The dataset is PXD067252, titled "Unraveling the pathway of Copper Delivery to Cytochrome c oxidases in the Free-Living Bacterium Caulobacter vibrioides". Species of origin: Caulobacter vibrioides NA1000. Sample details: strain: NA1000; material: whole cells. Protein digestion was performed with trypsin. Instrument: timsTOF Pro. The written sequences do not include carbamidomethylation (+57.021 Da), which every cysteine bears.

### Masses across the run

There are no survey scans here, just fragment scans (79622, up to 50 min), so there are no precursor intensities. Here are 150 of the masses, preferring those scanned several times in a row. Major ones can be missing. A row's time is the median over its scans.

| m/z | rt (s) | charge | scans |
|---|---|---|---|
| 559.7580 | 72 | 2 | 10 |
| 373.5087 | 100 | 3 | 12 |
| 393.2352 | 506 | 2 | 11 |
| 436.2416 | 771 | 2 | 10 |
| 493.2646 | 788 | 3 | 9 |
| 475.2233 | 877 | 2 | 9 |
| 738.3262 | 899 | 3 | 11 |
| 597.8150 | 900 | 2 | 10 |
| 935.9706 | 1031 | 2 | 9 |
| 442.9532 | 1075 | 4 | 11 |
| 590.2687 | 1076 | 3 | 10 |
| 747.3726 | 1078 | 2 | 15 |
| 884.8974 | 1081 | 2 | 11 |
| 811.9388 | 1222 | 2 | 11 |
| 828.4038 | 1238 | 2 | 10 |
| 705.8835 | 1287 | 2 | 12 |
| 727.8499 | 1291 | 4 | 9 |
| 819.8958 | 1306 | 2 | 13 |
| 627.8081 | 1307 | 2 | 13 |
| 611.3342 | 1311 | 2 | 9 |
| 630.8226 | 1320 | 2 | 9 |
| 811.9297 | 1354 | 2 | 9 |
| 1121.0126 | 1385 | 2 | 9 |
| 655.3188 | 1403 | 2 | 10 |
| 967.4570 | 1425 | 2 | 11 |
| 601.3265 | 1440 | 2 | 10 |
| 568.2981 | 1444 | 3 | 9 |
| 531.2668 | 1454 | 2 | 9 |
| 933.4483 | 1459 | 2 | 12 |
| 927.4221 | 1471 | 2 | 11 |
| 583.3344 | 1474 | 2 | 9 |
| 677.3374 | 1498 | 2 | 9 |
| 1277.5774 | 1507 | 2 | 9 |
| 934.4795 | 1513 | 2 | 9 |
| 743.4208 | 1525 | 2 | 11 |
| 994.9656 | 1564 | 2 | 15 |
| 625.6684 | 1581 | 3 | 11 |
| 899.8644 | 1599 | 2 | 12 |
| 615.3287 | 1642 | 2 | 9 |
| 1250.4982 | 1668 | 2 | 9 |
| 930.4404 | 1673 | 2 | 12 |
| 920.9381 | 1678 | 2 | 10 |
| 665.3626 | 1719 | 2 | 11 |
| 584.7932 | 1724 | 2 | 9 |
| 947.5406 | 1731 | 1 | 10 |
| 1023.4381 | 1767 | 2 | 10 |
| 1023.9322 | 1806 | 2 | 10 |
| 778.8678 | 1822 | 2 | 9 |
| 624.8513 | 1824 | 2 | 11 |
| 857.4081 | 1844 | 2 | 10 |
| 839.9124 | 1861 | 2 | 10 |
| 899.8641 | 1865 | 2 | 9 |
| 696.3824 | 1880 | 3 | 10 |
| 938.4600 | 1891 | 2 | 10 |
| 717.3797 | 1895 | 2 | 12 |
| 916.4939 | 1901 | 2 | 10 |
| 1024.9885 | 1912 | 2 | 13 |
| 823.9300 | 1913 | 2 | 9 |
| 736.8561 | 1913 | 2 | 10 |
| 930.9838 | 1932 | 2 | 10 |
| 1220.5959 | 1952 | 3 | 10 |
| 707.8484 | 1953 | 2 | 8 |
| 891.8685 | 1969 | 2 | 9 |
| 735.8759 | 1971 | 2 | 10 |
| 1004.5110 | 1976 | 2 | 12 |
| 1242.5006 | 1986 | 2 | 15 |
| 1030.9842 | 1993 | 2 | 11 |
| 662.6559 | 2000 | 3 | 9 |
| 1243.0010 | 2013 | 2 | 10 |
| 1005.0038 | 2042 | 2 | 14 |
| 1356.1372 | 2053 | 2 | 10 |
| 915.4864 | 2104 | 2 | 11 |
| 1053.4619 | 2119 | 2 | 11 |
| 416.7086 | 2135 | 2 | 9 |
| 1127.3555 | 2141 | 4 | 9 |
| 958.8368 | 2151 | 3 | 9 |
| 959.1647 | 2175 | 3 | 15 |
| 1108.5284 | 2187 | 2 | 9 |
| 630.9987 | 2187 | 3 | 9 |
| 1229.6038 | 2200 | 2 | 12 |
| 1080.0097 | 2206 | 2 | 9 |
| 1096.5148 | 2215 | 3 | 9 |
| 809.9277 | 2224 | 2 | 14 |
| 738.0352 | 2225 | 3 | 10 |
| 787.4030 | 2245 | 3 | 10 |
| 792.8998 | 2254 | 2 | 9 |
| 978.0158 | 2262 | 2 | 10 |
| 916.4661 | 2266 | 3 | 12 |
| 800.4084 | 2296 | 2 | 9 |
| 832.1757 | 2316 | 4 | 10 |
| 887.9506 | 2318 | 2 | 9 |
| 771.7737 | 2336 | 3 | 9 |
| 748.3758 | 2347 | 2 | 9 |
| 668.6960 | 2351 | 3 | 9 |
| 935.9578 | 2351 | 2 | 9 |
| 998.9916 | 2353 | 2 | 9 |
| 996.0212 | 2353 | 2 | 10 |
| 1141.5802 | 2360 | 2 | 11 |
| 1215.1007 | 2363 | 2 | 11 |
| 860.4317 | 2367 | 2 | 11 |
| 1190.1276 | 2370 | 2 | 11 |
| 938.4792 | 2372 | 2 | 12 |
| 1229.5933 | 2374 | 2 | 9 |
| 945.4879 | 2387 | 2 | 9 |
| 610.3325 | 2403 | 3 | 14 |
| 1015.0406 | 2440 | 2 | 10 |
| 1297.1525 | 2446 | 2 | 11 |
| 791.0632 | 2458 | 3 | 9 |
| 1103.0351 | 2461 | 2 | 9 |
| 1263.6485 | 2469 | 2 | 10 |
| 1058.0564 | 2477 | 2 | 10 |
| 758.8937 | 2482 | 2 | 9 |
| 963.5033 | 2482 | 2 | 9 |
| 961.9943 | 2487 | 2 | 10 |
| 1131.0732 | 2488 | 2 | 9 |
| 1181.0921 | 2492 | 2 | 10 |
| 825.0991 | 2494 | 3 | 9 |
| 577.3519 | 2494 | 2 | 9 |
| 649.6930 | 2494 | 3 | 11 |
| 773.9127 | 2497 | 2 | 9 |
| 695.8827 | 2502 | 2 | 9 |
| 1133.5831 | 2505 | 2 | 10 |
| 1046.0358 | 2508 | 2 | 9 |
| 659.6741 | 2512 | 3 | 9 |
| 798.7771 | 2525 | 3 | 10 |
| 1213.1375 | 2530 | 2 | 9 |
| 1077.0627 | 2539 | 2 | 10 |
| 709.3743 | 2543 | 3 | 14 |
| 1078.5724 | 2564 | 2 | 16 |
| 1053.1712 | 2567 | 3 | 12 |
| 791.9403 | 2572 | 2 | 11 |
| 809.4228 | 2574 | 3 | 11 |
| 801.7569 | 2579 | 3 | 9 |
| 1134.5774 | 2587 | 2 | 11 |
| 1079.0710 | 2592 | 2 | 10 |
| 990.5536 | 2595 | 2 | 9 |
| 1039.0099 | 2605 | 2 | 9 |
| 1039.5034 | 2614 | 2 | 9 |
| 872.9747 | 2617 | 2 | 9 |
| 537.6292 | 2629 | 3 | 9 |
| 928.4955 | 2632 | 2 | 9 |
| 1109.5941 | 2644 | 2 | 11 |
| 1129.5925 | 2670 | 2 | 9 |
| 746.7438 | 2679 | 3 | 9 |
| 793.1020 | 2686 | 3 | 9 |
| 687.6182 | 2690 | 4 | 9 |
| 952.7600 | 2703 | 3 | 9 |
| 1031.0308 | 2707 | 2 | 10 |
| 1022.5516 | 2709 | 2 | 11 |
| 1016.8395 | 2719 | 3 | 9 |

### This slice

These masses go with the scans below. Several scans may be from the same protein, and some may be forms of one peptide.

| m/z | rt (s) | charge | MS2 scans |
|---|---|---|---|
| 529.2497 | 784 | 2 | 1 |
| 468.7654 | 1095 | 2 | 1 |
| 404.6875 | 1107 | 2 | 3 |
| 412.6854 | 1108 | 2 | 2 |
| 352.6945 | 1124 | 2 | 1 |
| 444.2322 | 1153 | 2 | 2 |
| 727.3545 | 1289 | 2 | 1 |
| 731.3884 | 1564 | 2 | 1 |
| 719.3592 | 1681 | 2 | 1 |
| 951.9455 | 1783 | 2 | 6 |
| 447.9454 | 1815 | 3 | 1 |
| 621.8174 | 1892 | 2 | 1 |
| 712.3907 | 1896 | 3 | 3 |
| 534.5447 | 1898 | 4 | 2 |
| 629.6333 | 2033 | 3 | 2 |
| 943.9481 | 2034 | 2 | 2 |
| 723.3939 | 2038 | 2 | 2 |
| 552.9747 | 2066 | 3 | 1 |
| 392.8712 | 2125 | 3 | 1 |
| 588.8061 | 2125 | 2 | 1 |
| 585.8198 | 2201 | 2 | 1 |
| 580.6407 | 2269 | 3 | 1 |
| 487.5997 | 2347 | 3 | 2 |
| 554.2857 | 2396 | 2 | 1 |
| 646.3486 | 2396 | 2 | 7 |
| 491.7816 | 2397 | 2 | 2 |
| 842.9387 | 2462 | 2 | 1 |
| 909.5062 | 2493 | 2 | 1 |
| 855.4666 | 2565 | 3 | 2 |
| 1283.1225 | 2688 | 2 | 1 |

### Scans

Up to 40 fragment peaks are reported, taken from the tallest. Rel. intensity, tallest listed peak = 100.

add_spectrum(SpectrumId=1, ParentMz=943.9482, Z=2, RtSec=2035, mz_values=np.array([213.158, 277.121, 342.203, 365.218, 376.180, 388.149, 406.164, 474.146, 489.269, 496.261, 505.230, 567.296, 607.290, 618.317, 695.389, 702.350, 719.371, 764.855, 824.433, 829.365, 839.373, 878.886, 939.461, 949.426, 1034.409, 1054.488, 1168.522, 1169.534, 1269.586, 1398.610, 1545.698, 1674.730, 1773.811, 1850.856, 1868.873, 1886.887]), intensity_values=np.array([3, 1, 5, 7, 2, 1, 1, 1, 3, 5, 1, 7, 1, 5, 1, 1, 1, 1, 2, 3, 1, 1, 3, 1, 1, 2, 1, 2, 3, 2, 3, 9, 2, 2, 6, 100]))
Leading candidate: IVEFETNDDEKAMFAK (prob. 0.99)
Ions assigned:
ion	m/z
y3	365.218
y4	496.261
y5	567.296
y6	695.389
y7	824.433
y8	939.461
y9	1054.488
y10	1168.522
y11	1269.586
y12	1398.610
y13	1545.698
y14	1674.730
y15	1773.811
b2	213.158
b3	342.203
b4	489.269
b5	618.317
b6	719.371
y14-NH3²⁺	829.365
y15-NH3²⁺	878.886
precursor	1886.887
internal-EFE-H2O	388.149
internal-EFE	406.164
internal-NDDE	474.146
internal-VEFE	505.230

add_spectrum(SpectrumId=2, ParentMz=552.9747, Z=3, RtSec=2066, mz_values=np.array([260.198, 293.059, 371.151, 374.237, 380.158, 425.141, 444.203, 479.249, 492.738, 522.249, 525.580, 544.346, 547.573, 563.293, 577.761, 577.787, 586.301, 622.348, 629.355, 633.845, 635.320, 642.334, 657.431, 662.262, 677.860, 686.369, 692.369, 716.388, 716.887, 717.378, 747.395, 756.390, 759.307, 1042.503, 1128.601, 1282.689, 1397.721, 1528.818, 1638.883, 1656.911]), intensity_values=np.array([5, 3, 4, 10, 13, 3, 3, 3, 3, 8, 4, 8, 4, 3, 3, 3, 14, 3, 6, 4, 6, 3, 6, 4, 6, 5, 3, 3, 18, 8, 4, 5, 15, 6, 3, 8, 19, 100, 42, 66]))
Leading candidate: KPGMSRDDLLGINLK (prob. 0.99)
Ions assigned:
ion	m/z
y2	260.198
y3	374.237
y5	544.346
y6	657.431
y11²⁺	622.348
y13²⁺	716.388
y14	1528.818
b8²⁺	444.203
b12²⁺	642.334
b13	1397.721
y14-NH3²⁺	756.390
b14-NH3²⁺	747.395
precursor	1656.911

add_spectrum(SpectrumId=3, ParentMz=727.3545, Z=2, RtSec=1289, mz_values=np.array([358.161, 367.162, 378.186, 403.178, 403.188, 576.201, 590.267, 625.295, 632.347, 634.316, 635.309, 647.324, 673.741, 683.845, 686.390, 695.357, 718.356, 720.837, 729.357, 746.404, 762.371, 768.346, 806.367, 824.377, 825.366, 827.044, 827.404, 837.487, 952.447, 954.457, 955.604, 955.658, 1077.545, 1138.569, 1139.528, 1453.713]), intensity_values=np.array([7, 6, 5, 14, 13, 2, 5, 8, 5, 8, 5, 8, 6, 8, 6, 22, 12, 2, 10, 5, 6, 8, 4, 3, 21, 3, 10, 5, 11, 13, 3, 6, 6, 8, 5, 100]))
Leading candidate: SVESVKGLM(+15.99)EACK (prob. 0.99)
Ions assigned:
ion	m/z
y3	378.186
y7	824.377
y8	952.447
y10	1138.569
y11²⁺	634.316
y12²⁺	683.845
b4	403.178
y5-CH4SO	590.267
y7-H2O	806.367
y11-H2O²⁺	625.295
precursor-H2O²⁺	718.356
precursor	1453.713

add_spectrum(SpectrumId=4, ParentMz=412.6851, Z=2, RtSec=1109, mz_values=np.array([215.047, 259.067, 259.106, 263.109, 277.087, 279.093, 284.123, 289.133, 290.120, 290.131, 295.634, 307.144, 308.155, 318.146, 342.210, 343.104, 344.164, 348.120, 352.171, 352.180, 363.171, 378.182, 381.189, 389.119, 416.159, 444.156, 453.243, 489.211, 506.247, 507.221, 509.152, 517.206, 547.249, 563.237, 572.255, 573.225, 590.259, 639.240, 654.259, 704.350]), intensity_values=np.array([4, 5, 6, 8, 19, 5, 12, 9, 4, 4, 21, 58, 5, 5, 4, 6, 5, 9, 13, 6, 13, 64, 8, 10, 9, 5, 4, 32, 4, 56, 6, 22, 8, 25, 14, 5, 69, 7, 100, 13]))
Leading candidate: GLM(+15.99)EACK (prob. 0.98)
Ions assigned:
ion	m/z
y2	307.144
y3	378.182
y4	507.221
y5	654.259
b3	318.146
y2-H2O	289.133
y2-NH3	290.120
y4-H2O	489.211
y5-CH4SO	590.259
internal-M(+15.99)E	277.087
internal-M(+15.99)EA	348.120

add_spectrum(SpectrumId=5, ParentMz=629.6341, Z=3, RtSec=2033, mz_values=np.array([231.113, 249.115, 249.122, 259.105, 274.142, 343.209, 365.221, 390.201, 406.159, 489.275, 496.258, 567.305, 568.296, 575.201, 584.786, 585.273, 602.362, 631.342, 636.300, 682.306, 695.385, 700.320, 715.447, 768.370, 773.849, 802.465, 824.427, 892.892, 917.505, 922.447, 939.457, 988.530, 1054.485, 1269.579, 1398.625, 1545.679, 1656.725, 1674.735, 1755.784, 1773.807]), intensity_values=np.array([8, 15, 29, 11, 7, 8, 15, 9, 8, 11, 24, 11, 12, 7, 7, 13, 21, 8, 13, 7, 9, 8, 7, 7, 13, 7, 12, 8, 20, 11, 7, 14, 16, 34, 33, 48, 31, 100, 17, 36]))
Same neutral mass as scan 1, in a different charge state and at about the same time. Shared peaks include scan 1's y7, y8, y9, y11, y12, y13, y14 and y15.
Leading candidate: IVEFETNDDEKAMFAK (prob. 0.99)
Ions assigned:
ion	m/z
y3	365.221
y4	496.258
y5	567.305
y6	695.385
y7	824.427
y8	939.457
y9	1054.485
y11	1269.579
y12	1398.625
y13	1545.679
y14	1674.735
y15	1773.807
b4	489.275
y8-NH3	922.447
y14-H2O	1656.725
y15-H2O	1755.784
internal-EFE	406.159

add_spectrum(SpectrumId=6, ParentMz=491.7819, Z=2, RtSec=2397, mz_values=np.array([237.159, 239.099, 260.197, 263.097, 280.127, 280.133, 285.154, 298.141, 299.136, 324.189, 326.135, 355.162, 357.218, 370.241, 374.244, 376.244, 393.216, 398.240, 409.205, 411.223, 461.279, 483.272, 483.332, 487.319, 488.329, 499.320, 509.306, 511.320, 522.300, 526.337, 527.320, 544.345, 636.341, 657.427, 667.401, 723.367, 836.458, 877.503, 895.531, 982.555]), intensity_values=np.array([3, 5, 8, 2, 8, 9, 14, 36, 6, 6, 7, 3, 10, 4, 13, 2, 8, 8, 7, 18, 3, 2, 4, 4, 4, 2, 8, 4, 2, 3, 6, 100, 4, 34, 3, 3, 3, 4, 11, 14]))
Leading candidate: DD(-18.01)LLGINLK (prob. 0.45); or D(-18.01)DLLGINLK (prob. 0.45)
Ions assigned, assuming the first:
ion	m/z
y2	260.197
y3	374.244
y4	487.319
y5	544.345
y6	657.427
b3	326.135
b7	723.367
b8	836.458
y3-NH3	357.218
y5-NH3	527.320
a3	298.141
precursor-NH3²⁺	483.272
precursor	982.555
internal-GIN	285.154
internal-D(-18.01)LL	324.189
internal-LGIN	398.240

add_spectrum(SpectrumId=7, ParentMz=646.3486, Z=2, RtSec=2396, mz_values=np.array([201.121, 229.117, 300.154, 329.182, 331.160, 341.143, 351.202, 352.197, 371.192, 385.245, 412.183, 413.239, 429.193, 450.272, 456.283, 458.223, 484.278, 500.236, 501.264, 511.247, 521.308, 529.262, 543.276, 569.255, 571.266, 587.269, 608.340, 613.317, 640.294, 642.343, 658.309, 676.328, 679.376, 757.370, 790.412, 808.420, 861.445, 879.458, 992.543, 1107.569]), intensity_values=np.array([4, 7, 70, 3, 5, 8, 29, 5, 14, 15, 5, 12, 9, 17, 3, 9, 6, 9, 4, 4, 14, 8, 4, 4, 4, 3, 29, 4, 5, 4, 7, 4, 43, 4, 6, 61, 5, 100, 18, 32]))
Leading candidate: ALDIAEASAVFGK (prob. 0.99)
Ions assigned:
ion	m/z
y3	351.202
y4	450.272
y5	521.308
y6	608.340
y7	679.376
y8	808.420
y9	879.458
y10	992.543
y11	1107.569
b3	300.154
b4	413.239
b5	484.278
b6	613.317
y8-H2O	790.412
y9-H2O	861.445
a4	385.245
a5	456.283
internal-LD-CO	201.121
internal-LD	229.117
internal-ASAV	329.182

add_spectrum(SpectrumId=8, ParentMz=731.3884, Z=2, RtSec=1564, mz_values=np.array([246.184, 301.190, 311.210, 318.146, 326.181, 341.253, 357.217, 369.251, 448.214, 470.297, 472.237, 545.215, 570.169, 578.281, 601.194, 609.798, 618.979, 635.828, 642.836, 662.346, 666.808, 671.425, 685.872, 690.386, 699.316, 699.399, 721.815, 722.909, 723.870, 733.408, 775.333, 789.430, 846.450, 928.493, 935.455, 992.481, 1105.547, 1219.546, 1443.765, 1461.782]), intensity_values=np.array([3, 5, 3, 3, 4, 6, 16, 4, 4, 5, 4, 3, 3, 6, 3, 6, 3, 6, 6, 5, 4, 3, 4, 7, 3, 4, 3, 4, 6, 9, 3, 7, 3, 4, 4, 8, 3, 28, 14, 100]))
Leading candidate: EKVIGM(+15.99)AGVLDSAR (prob. 0.90)
Ions assigned:
ion	m/z
y4	448.214
y9	935.455
y10	992.481
y11	1105.547
b3	357.217
b4	470.297
b13-NH3²⁺	635.828

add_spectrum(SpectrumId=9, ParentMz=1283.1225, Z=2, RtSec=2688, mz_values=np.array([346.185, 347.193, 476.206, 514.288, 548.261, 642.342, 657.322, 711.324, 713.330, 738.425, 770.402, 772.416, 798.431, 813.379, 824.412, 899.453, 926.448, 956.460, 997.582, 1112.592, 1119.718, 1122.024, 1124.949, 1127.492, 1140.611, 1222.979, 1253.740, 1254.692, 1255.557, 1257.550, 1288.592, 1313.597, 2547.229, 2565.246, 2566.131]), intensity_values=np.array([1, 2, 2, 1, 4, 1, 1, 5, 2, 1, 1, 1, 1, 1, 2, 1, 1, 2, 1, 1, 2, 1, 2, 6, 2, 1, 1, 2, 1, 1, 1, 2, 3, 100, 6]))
Leading candidate: TILGEQGAEQLLGQGDMLYMAGGGR (prob. 0.90)
Ions assigned:
ion	m/z
y4	346.185
y6	548.261
y7	711.324
y8	824.412
y11	1127.492
y12	1255.557
y14²⁺	713.330
b5	514.288
b6	642.342
b8	770.402
b9	899.453
b11	1140.611
a11	1112.592
precursor	2565.246

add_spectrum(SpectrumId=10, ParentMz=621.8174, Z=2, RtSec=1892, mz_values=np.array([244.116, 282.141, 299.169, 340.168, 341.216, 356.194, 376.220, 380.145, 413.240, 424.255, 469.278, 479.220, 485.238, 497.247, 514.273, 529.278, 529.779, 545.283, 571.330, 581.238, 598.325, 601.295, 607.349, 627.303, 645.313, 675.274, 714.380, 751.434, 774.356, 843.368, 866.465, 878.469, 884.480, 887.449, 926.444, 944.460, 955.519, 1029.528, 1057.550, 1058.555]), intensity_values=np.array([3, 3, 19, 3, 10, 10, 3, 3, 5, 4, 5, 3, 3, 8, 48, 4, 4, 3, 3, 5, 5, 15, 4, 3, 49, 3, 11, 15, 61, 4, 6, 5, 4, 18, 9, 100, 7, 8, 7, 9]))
Leading candidate: NAIGIEMPNQR (prob. 0.99)
Ions assigned:
ion	m/z
y4	514.273
y5	645.313
y6	774.356
y7	887.449
y8	944.460
y9	1057.550
y9²⁺	529.278
b3	299.169
b4	356.194
b5	469.278
b6	598.325
y4-NH3	497.247
y8-H2O	926.444
b3-NH3	282.141
internal-IGIE	413.240
y9²⁺ 13C	529.779
Probably mixed in: LTYDPEALPPK (2+), giving y3 341.216, y7 751.434, y8 866.465, y9 1029.528

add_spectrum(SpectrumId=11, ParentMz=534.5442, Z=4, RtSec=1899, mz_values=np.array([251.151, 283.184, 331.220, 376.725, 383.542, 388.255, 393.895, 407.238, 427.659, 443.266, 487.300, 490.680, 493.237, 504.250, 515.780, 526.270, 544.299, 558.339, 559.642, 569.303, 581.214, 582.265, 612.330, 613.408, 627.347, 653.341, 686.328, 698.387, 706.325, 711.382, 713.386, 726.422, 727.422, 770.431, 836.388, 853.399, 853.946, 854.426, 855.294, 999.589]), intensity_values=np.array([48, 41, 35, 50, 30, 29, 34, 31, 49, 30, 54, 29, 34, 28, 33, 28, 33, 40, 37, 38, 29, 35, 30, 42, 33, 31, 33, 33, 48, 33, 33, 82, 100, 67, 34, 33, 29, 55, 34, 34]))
Leading candidate: SGLTTHILDQASGKPAAGVGVR (prob. 0.60)
Ions assigned:
ion	m/z
y5	487.300
y6	558.339
y8	726.422
y15²⁺	713.386
b11²⁺	569.303

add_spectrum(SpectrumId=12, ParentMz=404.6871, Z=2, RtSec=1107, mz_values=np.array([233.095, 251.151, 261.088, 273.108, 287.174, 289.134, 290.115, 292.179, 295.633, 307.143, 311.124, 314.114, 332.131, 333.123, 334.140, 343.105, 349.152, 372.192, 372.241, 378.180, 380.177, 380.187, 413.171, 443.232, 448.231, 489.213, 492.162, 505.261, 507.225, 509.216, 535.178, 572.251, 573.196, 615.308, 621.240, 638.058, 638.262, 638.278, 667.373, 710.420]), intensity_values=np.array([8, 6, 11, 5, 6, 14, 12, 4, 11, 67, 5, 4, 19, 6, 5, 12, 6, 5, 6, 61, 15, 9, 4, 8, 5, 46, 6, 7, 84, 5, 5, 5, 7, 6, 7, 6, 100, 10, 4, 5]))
Relative to scan 4, this peptide measures about 16.00 Da lighter. Recurring here: scan 4's y2, y3 and y4. Shifted by that mass: scan 4's y5 to 638.262.
Leading candidate: GLMEACK (prob. 0.98)
Ions assigned:
ion	m/z
y2	307.143
y3	378.180
y4	507.225
y5	638.262
y2-H2O	289.134
y2-NH3	290.115
y4-H2O	489.213
y5-NH3	621.240
y5-NH3²⁺	311.124
internal-ME-CO	233.095
internal-ME	261.088
internal-MEAC	492.162

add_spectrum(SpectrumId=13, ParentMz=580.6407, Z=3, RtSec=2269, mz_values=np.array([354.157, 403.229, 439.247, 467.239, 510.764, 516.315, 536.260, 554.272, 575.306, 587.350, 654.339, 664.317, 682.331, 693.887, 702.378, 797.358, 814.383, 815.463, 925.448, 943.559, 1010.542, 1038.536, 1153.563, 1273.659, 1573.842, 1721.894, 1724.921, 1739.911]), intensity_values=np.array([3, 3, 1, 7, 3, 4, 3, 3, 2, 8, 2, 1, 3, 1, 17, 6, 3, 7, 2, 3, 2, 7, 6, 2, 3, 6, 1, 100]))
Leading candidate: no reliable match

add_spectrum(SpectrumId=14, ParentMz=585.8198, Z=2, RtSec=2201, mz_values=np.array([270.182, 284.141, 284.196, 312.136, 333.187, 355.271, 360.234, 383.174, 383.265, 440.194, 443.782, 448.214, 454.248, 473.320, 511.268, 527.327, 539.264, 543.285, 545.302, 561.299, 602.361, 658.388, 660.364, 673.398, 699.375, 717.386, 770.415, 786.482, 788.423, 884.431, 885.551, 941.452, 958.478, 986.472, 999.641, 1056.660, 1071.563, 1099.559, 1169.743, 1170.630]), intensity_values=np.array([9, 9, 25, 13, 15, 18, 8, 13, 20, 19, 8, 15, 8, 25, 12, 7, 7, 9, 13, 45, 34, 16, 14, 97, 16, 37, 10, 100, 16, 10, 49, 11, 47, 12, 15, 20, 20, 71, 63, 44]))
Leading candidate: unidentified

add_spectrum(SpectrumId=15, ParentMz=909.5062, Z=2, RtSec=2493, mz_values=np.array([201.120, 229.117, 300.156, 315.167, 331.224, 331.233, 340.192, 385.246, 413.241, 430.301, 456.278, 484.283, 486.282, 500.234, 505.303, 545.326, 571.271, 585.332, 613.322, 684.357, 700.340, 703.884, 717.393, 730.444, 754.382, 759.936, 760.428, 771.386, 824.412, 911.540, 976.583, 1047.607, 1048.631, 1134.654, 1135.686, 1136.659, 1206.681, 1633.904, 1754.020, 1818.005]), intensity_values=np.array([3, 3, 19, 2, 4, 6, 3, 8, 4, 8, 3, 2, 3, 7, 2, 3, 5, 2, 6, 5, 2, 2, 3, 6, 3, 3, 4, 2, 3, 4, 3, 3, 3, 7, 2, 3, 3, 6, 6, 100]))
Against scan 7, this peptide measures about 526.32 Da heavier. Recurring here: scan 7's b3, b4, b5 and b6. Shifted by that mass: that scan's y4 to 976.583 (y9 here), y5 to 1047.607 (y10 here), y6 to 1134.654 (y11 here), y11 to 1633.904 (y16 here).
Leading candidate: ALDIAEASAVFGKDVALK (prob. 0.99)
Ions assigned:
ion	m/z
y3	331.233
y4	430.301
y5	545.326
y7	730.444
y9	976.583
y10	1047.607
y11	1134.654
y15²⁺	759.936
y16	1633.904
b3	300.156
b4	413.241
b5	484.283
b6	613.322
b7	684.357
b8	771.386
b9-H2O	824.412
a4	385.246
precursor	1818.005

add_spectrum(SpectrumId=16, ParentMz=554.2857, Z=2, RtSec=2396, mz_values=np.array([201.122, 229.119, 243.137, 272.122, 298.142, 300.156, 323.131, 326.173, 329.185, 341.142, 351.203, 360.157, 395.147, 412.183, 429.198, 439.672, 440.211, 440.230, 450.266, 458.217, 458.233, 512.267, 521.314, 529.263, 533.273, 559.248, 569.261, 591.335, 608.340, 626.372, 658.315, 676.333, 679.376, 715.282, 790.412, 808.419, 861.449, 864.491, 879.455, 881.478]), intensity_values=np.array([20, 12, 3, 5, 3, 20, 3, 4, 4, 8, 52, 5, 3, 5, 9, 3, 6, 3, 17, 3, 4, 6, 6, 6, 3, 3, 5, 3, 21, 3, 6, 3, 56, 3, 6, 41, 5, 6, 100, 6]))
Compared with scan 7, the neutral mass is about 184.13 Da lighter. The peaks in common include that scan's y3, y4, y5, y6, y7, y8 and y9. Shifted by that mass: that scan's b4 to 229.119 (b2 here), b5 to 300.156 (b3 here), b6 to 429.198 (b4 here).
Leading candidate: DIAEASAVFGK (prob. 0.99)
Ions assigned:
ion	m/z
y3	351.203
y4	450.266
y5	521.314
y6	608.340
y7	679.376
y8	808.419
y9	879.455
y9²⁺	440.230
b2	229.119
b3	300.156
b4	429.198
y8-H2O	790.412
y9-H2O	861.449
b6-H2O	569.261
a2	201.122
internal-AEA	272.122
internal-ASAV	329.185

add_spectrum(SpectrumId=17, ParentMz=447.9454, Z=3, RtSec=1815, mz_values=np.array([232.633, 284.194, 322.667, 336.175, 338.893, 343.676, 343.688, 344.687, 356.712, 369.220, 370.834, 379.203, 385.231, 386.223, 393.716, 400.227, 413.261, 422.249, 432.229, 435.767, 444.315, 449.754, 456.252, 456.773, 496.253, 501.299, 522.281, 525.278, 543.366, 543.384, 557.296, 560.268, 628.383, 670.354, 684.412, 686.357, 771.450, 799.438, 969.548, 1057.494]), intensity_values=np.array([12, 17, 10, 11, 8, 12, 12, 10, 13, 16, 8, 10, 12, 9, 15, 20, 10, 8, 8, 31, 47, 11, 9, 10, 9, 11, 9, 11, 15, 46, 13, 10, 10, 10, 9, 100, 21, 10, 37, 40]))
Leading candidate: TRKGGGEIVALLK (prob. 0.90)
Ions assigned:
ion	m/z
y4	444.315
y5	543.384
b7	686.357
b7²⁺	343.688
b8	799.438
b8²⁺	400.227
b9²⁺	449.754
b10	969.548
y8-NH3²⁺	413.261
b3-NH3	369.220
a8	771.450
internal-IVA	284.194

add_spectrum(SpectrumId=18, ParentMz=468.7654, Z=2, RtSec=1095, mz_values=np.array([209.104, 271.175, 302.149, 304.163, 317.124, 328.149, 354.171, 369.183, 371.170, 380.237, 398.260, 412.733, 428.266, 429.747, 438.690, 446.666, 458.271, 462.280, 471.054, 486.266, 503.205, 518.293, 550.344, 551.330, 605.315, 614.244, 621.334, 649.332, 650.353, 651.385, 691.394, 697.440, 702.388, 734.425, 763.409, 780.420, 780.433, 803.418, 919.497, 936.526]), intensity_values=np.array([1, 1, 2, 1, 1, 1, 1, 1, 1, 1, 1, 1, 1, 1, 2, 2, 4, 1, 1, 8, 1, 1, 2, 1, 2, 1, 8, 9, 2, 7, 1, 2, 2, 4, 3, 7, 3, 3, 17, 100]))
Leading candidate: RETVYLR (prob. 0.99)
Ions assigned:
ion	m/z
y4	550.344
y5	651.385
y6	780.420
b4	486.266
b5	649.332
y2-NH3	271.175
y6-NH3	763.409
b3-H2O	369.183
a4	458.271
a5	621.334
precursor	936.526

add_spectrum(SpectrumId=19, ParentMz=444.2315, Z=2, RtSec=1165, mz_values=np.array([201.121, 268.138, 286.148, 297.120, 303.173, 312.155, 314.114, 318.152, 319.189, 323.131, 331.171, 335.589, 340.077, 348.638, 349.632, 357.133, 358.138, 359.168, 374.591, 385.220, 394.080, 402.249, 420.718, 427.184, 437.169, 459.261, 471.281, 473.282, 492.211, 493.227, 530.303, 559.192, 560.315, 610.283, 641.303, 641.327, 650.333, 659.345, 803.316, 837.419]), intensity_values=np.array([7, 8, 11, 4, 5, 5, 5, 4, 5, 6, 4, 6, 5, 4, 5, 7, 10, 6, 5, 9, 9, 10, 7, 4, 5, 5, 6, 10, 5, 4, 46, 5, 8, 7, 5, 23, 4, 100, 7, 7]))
Leading candidate: DIEGAVQR (prob. 0.99)
Ions assigned:
ion	m/z
y3	402.249
y4	473.282
y5	530.303
y6	659.345
y2-NH3	286.148
y3-NH3	385.220
a2	201.121

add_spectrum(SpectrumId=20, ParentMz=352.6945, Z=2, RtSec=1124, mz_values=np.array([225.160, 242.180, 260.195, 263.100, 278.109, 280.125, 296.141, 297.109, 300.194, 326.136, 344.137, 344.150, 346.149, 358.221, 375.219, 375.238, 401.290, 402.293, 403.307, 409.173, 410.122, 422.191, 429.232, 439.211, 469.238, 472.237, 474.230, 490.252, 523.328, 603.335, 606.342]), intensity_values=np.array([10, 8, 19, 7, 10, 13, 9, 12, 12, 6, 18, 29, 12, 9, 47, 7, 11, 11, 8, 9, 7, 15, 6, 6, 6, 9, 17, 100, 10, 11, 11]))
Leading candidate: none found

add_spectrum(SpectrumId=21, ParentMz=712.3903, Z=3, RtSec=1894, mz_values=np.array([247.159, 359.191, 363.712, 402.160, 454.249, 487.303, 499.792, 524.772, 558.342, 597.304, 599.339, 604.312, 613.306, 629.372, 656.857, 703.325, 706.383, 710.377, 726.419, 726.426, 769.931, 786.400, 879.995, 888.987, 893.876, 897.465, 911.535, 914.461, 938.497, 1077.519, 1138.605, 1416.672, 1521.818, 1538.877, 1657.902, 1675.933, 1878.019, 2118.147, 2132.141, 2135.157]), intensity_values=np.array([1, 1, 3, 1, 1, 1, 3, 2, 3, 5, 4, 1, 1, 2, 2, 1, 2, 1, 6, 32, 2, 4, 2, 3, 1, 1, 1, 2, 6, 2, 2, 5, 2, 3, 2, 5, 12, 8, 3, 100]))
Leading candidate: SGLTTHILDQASGKPAAGVGVR (prob. 0.99)
Ions assigned:
ion	m/z
y5	487.303
y6	558.342
y7	629.372
y8	726.426
y8²⁺	363.712
y10	911.535
y11²⁺	499.792
y13²⁺	599.339
y14²⁺	656.857
y16	1538.877
y16²⁺	769.931
y17	1675.933
y18²⁺	888.987
y19	1878.019
b4	359.191
b6	597.304
b7	710.377
b9	938.497
y16-NH3	1521.818
y17-H2O	1657.902
y18-H2O²⁺	879.995
b10-H2O²⁺	524.772
b12-NH3²⁺	604.312
precursor-H2O³⁺	706.383
precursor	2135.157
internal-DQAS	402.160

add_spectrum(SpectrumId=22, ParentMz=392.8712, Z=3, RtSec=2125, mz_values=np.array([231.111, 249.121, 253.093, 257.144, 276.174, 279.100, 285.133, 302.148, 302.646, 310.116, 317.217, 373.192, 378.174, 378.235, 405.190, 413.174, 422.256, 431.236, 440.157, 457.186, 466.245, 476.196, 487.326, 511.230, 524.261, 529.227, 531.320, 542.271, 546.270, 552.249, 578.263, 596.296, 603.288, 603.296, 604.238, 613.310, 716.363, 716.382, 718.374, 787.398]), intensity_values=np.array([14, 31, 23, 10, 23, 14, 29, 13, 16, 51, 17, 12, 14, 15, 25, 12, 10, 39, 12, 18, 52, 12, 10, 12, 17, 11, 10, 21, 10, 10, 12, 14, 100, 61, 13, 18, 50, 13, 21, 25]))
Leading candidate: LEFAIGDHFK (prob. 0.99)
Ions assigned:
ion	m/z
y3	431.236
y4	546.270
y5	603.288
y5²⁺	302.148
y6	716.363
y7	787.398
y4-NH3	529.227
internal-GDH	310.116

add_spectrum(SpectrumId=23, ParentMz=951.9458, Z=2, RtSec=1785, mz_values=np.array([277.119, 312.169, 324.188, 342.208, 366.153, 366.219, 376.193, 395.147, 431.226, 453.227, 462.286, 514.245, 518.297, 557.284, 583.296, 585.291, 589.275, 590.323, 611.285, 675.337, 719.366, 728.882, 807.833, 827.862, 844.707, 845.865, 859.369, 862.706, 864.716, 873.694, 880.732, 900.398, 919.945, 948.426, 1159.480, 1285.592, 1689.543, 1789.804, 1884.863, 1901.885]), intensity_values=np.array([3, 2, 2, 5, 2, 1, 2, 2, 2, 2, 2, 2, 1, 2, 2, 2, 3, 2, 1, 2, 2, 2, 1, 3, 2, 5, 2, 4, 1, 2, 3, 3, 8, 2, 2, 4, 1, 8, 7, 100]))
Against scan 1, the neutral mass is about 16.00 Da heavier. Recurring here: scan 1's b3 and b6. Shifted by that mass: that scan's y5 to 583.296, y11 to 1285.592, y15 to 1789.804.
Leading candidate: IVEFETNDDEKAM(+15.99)FAK (prob. 0.90)
Ions assigned:
ion	m/z
y5	583.296
y11	1285.592
y14²⁺	845.865
y15	1789.804
b3	342.208
b6	719.366
b8	948.426
b3-H2O	324.188
precursor-CH4SO²⁺	919.945

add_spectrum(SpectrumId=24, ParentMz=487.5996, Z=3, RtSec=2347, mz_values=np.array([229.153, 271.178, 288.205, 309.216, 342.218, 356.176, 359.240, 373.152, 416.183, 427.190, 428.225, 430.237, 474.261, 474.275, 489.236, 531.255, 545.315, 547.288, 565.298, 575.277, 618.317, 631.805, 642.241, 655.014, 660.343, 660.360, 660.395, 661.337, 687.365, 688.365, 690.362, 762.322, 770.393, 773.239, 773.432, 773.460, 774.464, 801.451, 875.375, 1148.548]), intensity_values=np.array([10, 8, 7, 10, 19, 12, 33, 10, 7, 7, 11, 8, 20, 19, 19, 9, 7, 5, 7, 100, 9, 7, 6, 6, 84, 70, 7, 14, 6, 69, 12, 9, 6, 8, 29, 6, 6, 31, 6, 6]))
Leading candidate: RSTTELLWDAIR (prob. 0.99)
Ions assigned:
ion	m/z
y2	288.205
y3	359.240
y4	474.261
y5	660.343
y6	773.432
b5	575.277
b6	688.365
b7	801.451
y2-NH3	271.178
y3-NH3	342.218
b4-H2O	428.225
a5	547.288
internal-WDA	373.152

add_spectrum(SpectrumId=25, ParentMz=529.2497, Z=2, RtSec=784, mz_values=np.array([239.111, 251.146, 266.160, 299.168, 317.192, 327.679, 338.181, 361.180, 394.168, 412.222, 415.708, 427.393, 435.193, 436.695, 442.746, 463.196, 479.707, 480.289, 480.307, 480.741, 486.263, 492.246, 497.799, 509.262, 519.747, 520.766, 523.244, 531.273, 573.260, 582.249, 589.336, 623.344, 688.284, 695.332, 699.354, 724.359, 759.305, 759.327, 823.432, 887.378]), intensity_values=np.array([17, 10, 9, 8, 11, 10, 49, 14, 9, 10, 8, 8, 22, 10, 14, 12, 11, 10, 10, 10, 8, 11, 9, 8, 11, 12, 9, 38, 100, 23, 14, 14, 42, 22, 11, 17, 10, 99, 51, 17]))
Leading candidate: VAQADPDADR (prob. 0.99)
Ions assigned:
ion	m/z
y3	361.180
y5	573.260
y6	688.284
y7	759.327
y8	887.378
y9²⁺	479.707
b3	299.168
y8-H2O²⁺	435.193

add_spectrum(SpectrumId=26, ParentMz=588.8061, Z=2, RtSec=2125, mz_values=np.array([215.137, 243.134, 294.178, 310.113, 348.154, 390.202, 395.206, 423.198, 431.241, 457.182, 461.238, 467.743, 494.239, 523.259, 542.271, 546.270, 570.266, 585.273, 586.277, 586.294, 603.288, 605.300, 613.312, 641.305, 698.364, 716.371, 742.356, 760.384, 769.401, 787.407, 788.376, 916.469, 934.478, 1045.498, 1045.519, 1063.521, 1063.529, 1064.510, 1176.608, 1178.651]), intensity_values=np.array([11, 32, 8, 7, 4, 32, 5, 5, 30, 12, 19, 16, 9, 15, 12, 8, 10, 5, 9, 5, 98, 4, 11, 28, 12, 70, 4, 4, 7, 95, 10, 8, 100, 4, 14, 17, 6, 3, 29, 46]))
Same neutral mass as scan 22, at another charge and at about the same time. The peaks in common include scan 22's y3, y4, y5, y6 and y7.
Leading candidate: LEFAIGDHFK (prob. 0.99)
Ions assigned:
ion	m/z
y2	294.178
y3	431.241
y4	546.270
y5	603.288
y6	716.371
y7	787.407
y8	934.478
y8²⁺	467.743
y9	1063.521
b2	243.134
b3	390.202
b4	461.238
y5-H2O	585.273
y6-H2O	698.364
y7-H2O	769.401
y8-H2O	916.469
y9-H2O	1045.519
y9-H2O²⁺	523.259
a2	215.137
precursor	1176.608
internal-GDH	310.113
internal-EFA	348.154
internal-IGDH	423.198
internal-GDHF	457.182

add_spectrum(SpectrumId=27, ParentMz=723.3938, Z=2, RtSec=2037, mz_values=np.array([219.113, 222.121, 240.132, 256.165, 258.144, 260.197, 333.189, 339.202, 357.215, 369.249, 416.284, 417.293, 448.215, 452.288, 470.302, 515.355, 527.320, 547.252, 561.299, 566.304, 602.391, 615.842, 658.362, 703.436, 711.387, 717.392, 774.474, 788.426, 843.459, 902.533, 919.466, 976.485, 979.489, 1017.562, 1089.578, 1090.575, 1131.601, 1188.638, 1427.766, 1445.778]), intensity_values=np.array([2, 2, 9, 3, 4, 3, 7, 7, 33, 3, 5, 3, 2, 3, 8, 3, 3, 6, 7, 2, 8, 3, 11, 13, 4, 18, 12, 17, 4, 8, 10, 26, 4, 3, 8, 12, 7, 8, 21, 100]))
Against scan 8, this peptide measures about 15.99 Da lighter. Recurring here: that scan's b3, b4 and y4. Moved by the same mass: scan 8's y9 to 919.466, y10 to 976.485, y11 to 1089.578.
Leading candidate: EKVIGMAGVLDSAR (prob. 0.99)
Ions assigned:
ion	m/z
y3	333.189
y4	448.215
y5	561.299
y7	717.392
y8	788.426
y9	919.466
y10	976.485
y11	1089.578
y12	1188.638
b2	258.144
b3	357.215
b4	470.302
b5	527.320
b6	658.362
b2-H2O	240.132
b3-H2O	339.202
b4-H2O	452.288
b7-H2O	711.387
precursor	1445.778

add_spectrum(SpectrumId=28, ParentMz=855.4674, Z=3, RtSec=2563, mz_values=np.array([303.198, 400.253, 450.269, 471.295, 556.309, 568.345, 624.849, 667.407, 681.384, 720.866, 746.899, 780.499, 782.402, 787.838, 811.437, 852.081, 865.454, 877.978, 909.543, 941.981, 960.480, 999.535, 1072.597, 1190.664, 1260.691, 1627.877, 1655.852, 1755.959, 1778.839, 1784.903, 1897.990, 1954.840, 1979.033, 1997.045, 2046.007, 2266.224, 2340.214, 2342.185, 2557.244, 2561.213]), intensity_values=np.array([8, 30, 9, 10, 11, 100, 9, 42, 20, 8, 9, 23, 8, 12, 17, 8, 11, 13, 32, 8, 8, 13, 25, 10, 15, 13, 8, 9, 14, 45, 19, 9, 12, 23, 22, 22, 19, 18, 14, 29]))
Leading candidate: GQIDQIRPGPVVTMYELVPAPGVK (prob. 0.99)
Ions assigned:
ion	m/z
y3	303.198
y4	400.253
y5	471.295
y6	568.345
y7	667.407
y8	780.499
y9	909.543
y10	1072.597
y21	2266.224
b7	811.437
b12	1260.691
b13²⁺	681.384
b14²⁺	746.899
b15	1655.852
b16	1784.903
b17	1897.990
b18	1997.045
b18-H2O	1979.033
internal-PGPVV	450.269

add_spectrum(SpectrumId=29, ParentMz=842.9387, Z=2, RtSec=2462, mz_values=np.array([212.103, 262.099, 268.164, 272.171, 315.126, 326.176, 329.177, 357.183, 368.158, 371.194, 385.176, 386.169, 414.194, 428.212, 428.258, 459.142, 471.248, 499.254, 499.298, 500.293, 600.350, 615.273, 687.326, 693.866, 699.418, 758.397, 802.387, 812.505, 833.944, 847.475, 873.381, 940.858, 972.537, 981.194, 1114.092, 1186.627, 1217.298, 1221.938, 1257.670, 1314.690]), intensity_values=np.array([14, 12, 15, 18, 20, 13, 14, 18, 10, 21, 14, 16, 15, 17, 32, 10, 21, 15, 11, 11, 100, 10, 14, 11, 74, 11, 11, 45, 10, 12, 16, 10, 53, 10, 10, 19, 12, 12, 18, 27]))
Leading candidate: ADIAGADVCIVTAGVPR (prob. 0.99)
Ions assigned:
ion	m/z
y2	272.171
y4	428.258
y5	499.298
y6	600.350
y7	699.418
y8	812.505
y9	972.537
y11	1186.627
y12	1257.670
y13	1314.690
b4	371.194
b5	428.212
b6	499.254
b9	873.381
precursor-H2O²⁺	833.944

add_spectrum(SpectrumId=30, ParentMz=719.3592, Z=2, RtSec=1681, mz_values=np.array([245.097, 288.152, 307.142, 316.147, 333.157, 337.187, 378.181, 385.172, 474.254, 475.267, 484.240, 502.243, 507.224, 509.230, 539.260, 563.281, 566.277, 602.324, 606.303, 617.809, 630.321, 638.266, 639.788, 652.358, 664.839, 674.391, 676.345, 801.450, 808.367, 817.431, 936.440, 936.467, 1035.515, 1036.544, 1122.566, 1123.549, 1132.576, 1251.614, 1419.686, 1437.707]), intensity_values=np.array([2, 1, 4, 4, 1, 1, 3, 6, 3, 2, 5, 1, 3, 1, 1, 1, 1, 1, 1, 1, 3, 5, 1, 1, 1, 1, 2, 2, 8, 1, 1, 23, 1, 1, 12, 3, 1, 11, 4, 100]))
Compared with scan 3, this peptide measures about 15.99 Da lighter. Recurring here: that scan's y3. Shifted by that mass: that scan's y8 to 936.467, y10 to 1122.566.
Leading candidate: SVESVKGLMEACK (prob. 0.99)
Ions assigned:
ion	m/z
y2	307.142
y3	378.181
y4	507.224
y5	638.266
y7	808.367
y8	936.467
y9	1035.515
y10	1122.566
y11	1251.614
b3	316.147
b5	502.243
b4-H2O	385.172
b5-H2O	484.240
a3	288.152
a5	474.254
precursor	1437.707

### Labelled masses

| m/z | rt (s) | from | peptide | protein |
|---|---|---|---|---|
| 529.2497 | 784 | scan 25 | VAQADPDADR | ftsK |
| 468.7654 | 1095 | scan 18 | RETVYLR | ftsK |
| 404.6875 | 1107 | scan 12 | GLMEACK | mdh |
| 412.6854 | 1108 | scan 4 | GLM(+15.99)EACK | mdh |
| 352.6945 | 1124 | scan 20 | not assigned | - |
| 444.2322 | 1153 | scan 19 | DIEGAVQR | ftsK |
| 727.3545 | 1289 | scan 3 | SVESVKGLM(+15.99)EACK | mdh |
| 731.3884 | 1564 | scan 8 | EKVIGM(+15.99)AGVLDSAR | mdh |
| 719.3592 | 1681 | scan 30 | SVESVKGLMEACK | mdh |
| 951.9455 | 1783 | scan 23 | IVEFETNDDEKAM(+15.99)FAK | mdh |
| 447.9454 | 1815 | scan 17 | TRKGGGEIVALLK | mdh |
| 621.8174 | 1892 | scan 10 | NAIGIEMPNQR | ftsK |
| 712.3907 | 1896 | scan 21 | SGLTTHILDQASGKPAAGVGVR | CC_2620 |
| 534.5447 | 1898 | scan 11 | SGLTTHILDQASGKPAAGVGVR (uncertain) | CC_2620, if the peptide is right |
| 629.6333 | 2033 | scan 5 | IVEFETNDDEKAMFAK | mdh |
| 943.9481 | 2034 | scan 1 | IVEFETNDDEKAMFAK | mdh |
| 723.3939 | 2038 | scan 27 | EKVIGMAGVLDSAR | mdh |
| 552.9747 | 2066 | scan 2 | KPGMSRDDLLGINLK | mdh |
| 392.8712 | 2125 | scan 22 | LEFAIGDHFK | CC_2620 |
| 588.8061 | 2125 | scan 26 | LEFAIGDHFK | CC_2620 |
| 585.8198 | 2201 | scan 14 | not assigned | - |
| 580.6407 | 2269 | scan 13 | not assigned | - |
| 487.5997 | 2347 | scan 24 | RSTTELLWDAIR | ftsK |
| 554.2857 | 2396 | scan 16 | DIAEASAVFGK | mdh |
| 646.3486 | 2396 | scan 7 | ALDIAEASAVFGK | mdh |
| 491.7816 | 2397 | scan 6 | DD(-18.01)LLGINLK (site uncertain) | mdh |
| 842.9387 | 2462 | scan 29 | ADIAGADVCIVTAGVPR | mdh |
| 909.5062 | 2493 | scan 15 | ALDIAEASAVFGKDVALK | mdh |
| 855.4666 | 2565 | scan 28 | GQIDQIRPGPVVTMYELVPAPGVK | ftsK |
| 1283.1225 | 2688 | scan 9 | TILGEQGAEQLLGQGDMLYMAGGGR | ftsK |

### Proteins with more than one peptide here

- Scans 1, 2, 3, 4, 5, 6, 7, 8, 12, 15, 16, 17, 23, 27, 29 and 30: 11 peptides of Malate dehydrogenase (mdh, B8GVT2). These scans cover residues 44-61, 67-98, 139-152, 215-227 and 285-313 of its 320 residues.
- Scans 9, 10, 18, 19, 24, 25 and 28: 7 peptides of DNA translocase FtsK (ftsK, Q9A262). These scans cover residues 7-18, 101-110, 362-385, 414-431, 620-627 and 675-699 of its 819 residues.
- Scans 21, 22 and 26: 2 peptides of 5-hydroxyisourate hydrolase (CC_2620, Q9A545). These scans cover residues 2-23 and 61-70 of its 115 residues. Scan 11 may belong here too.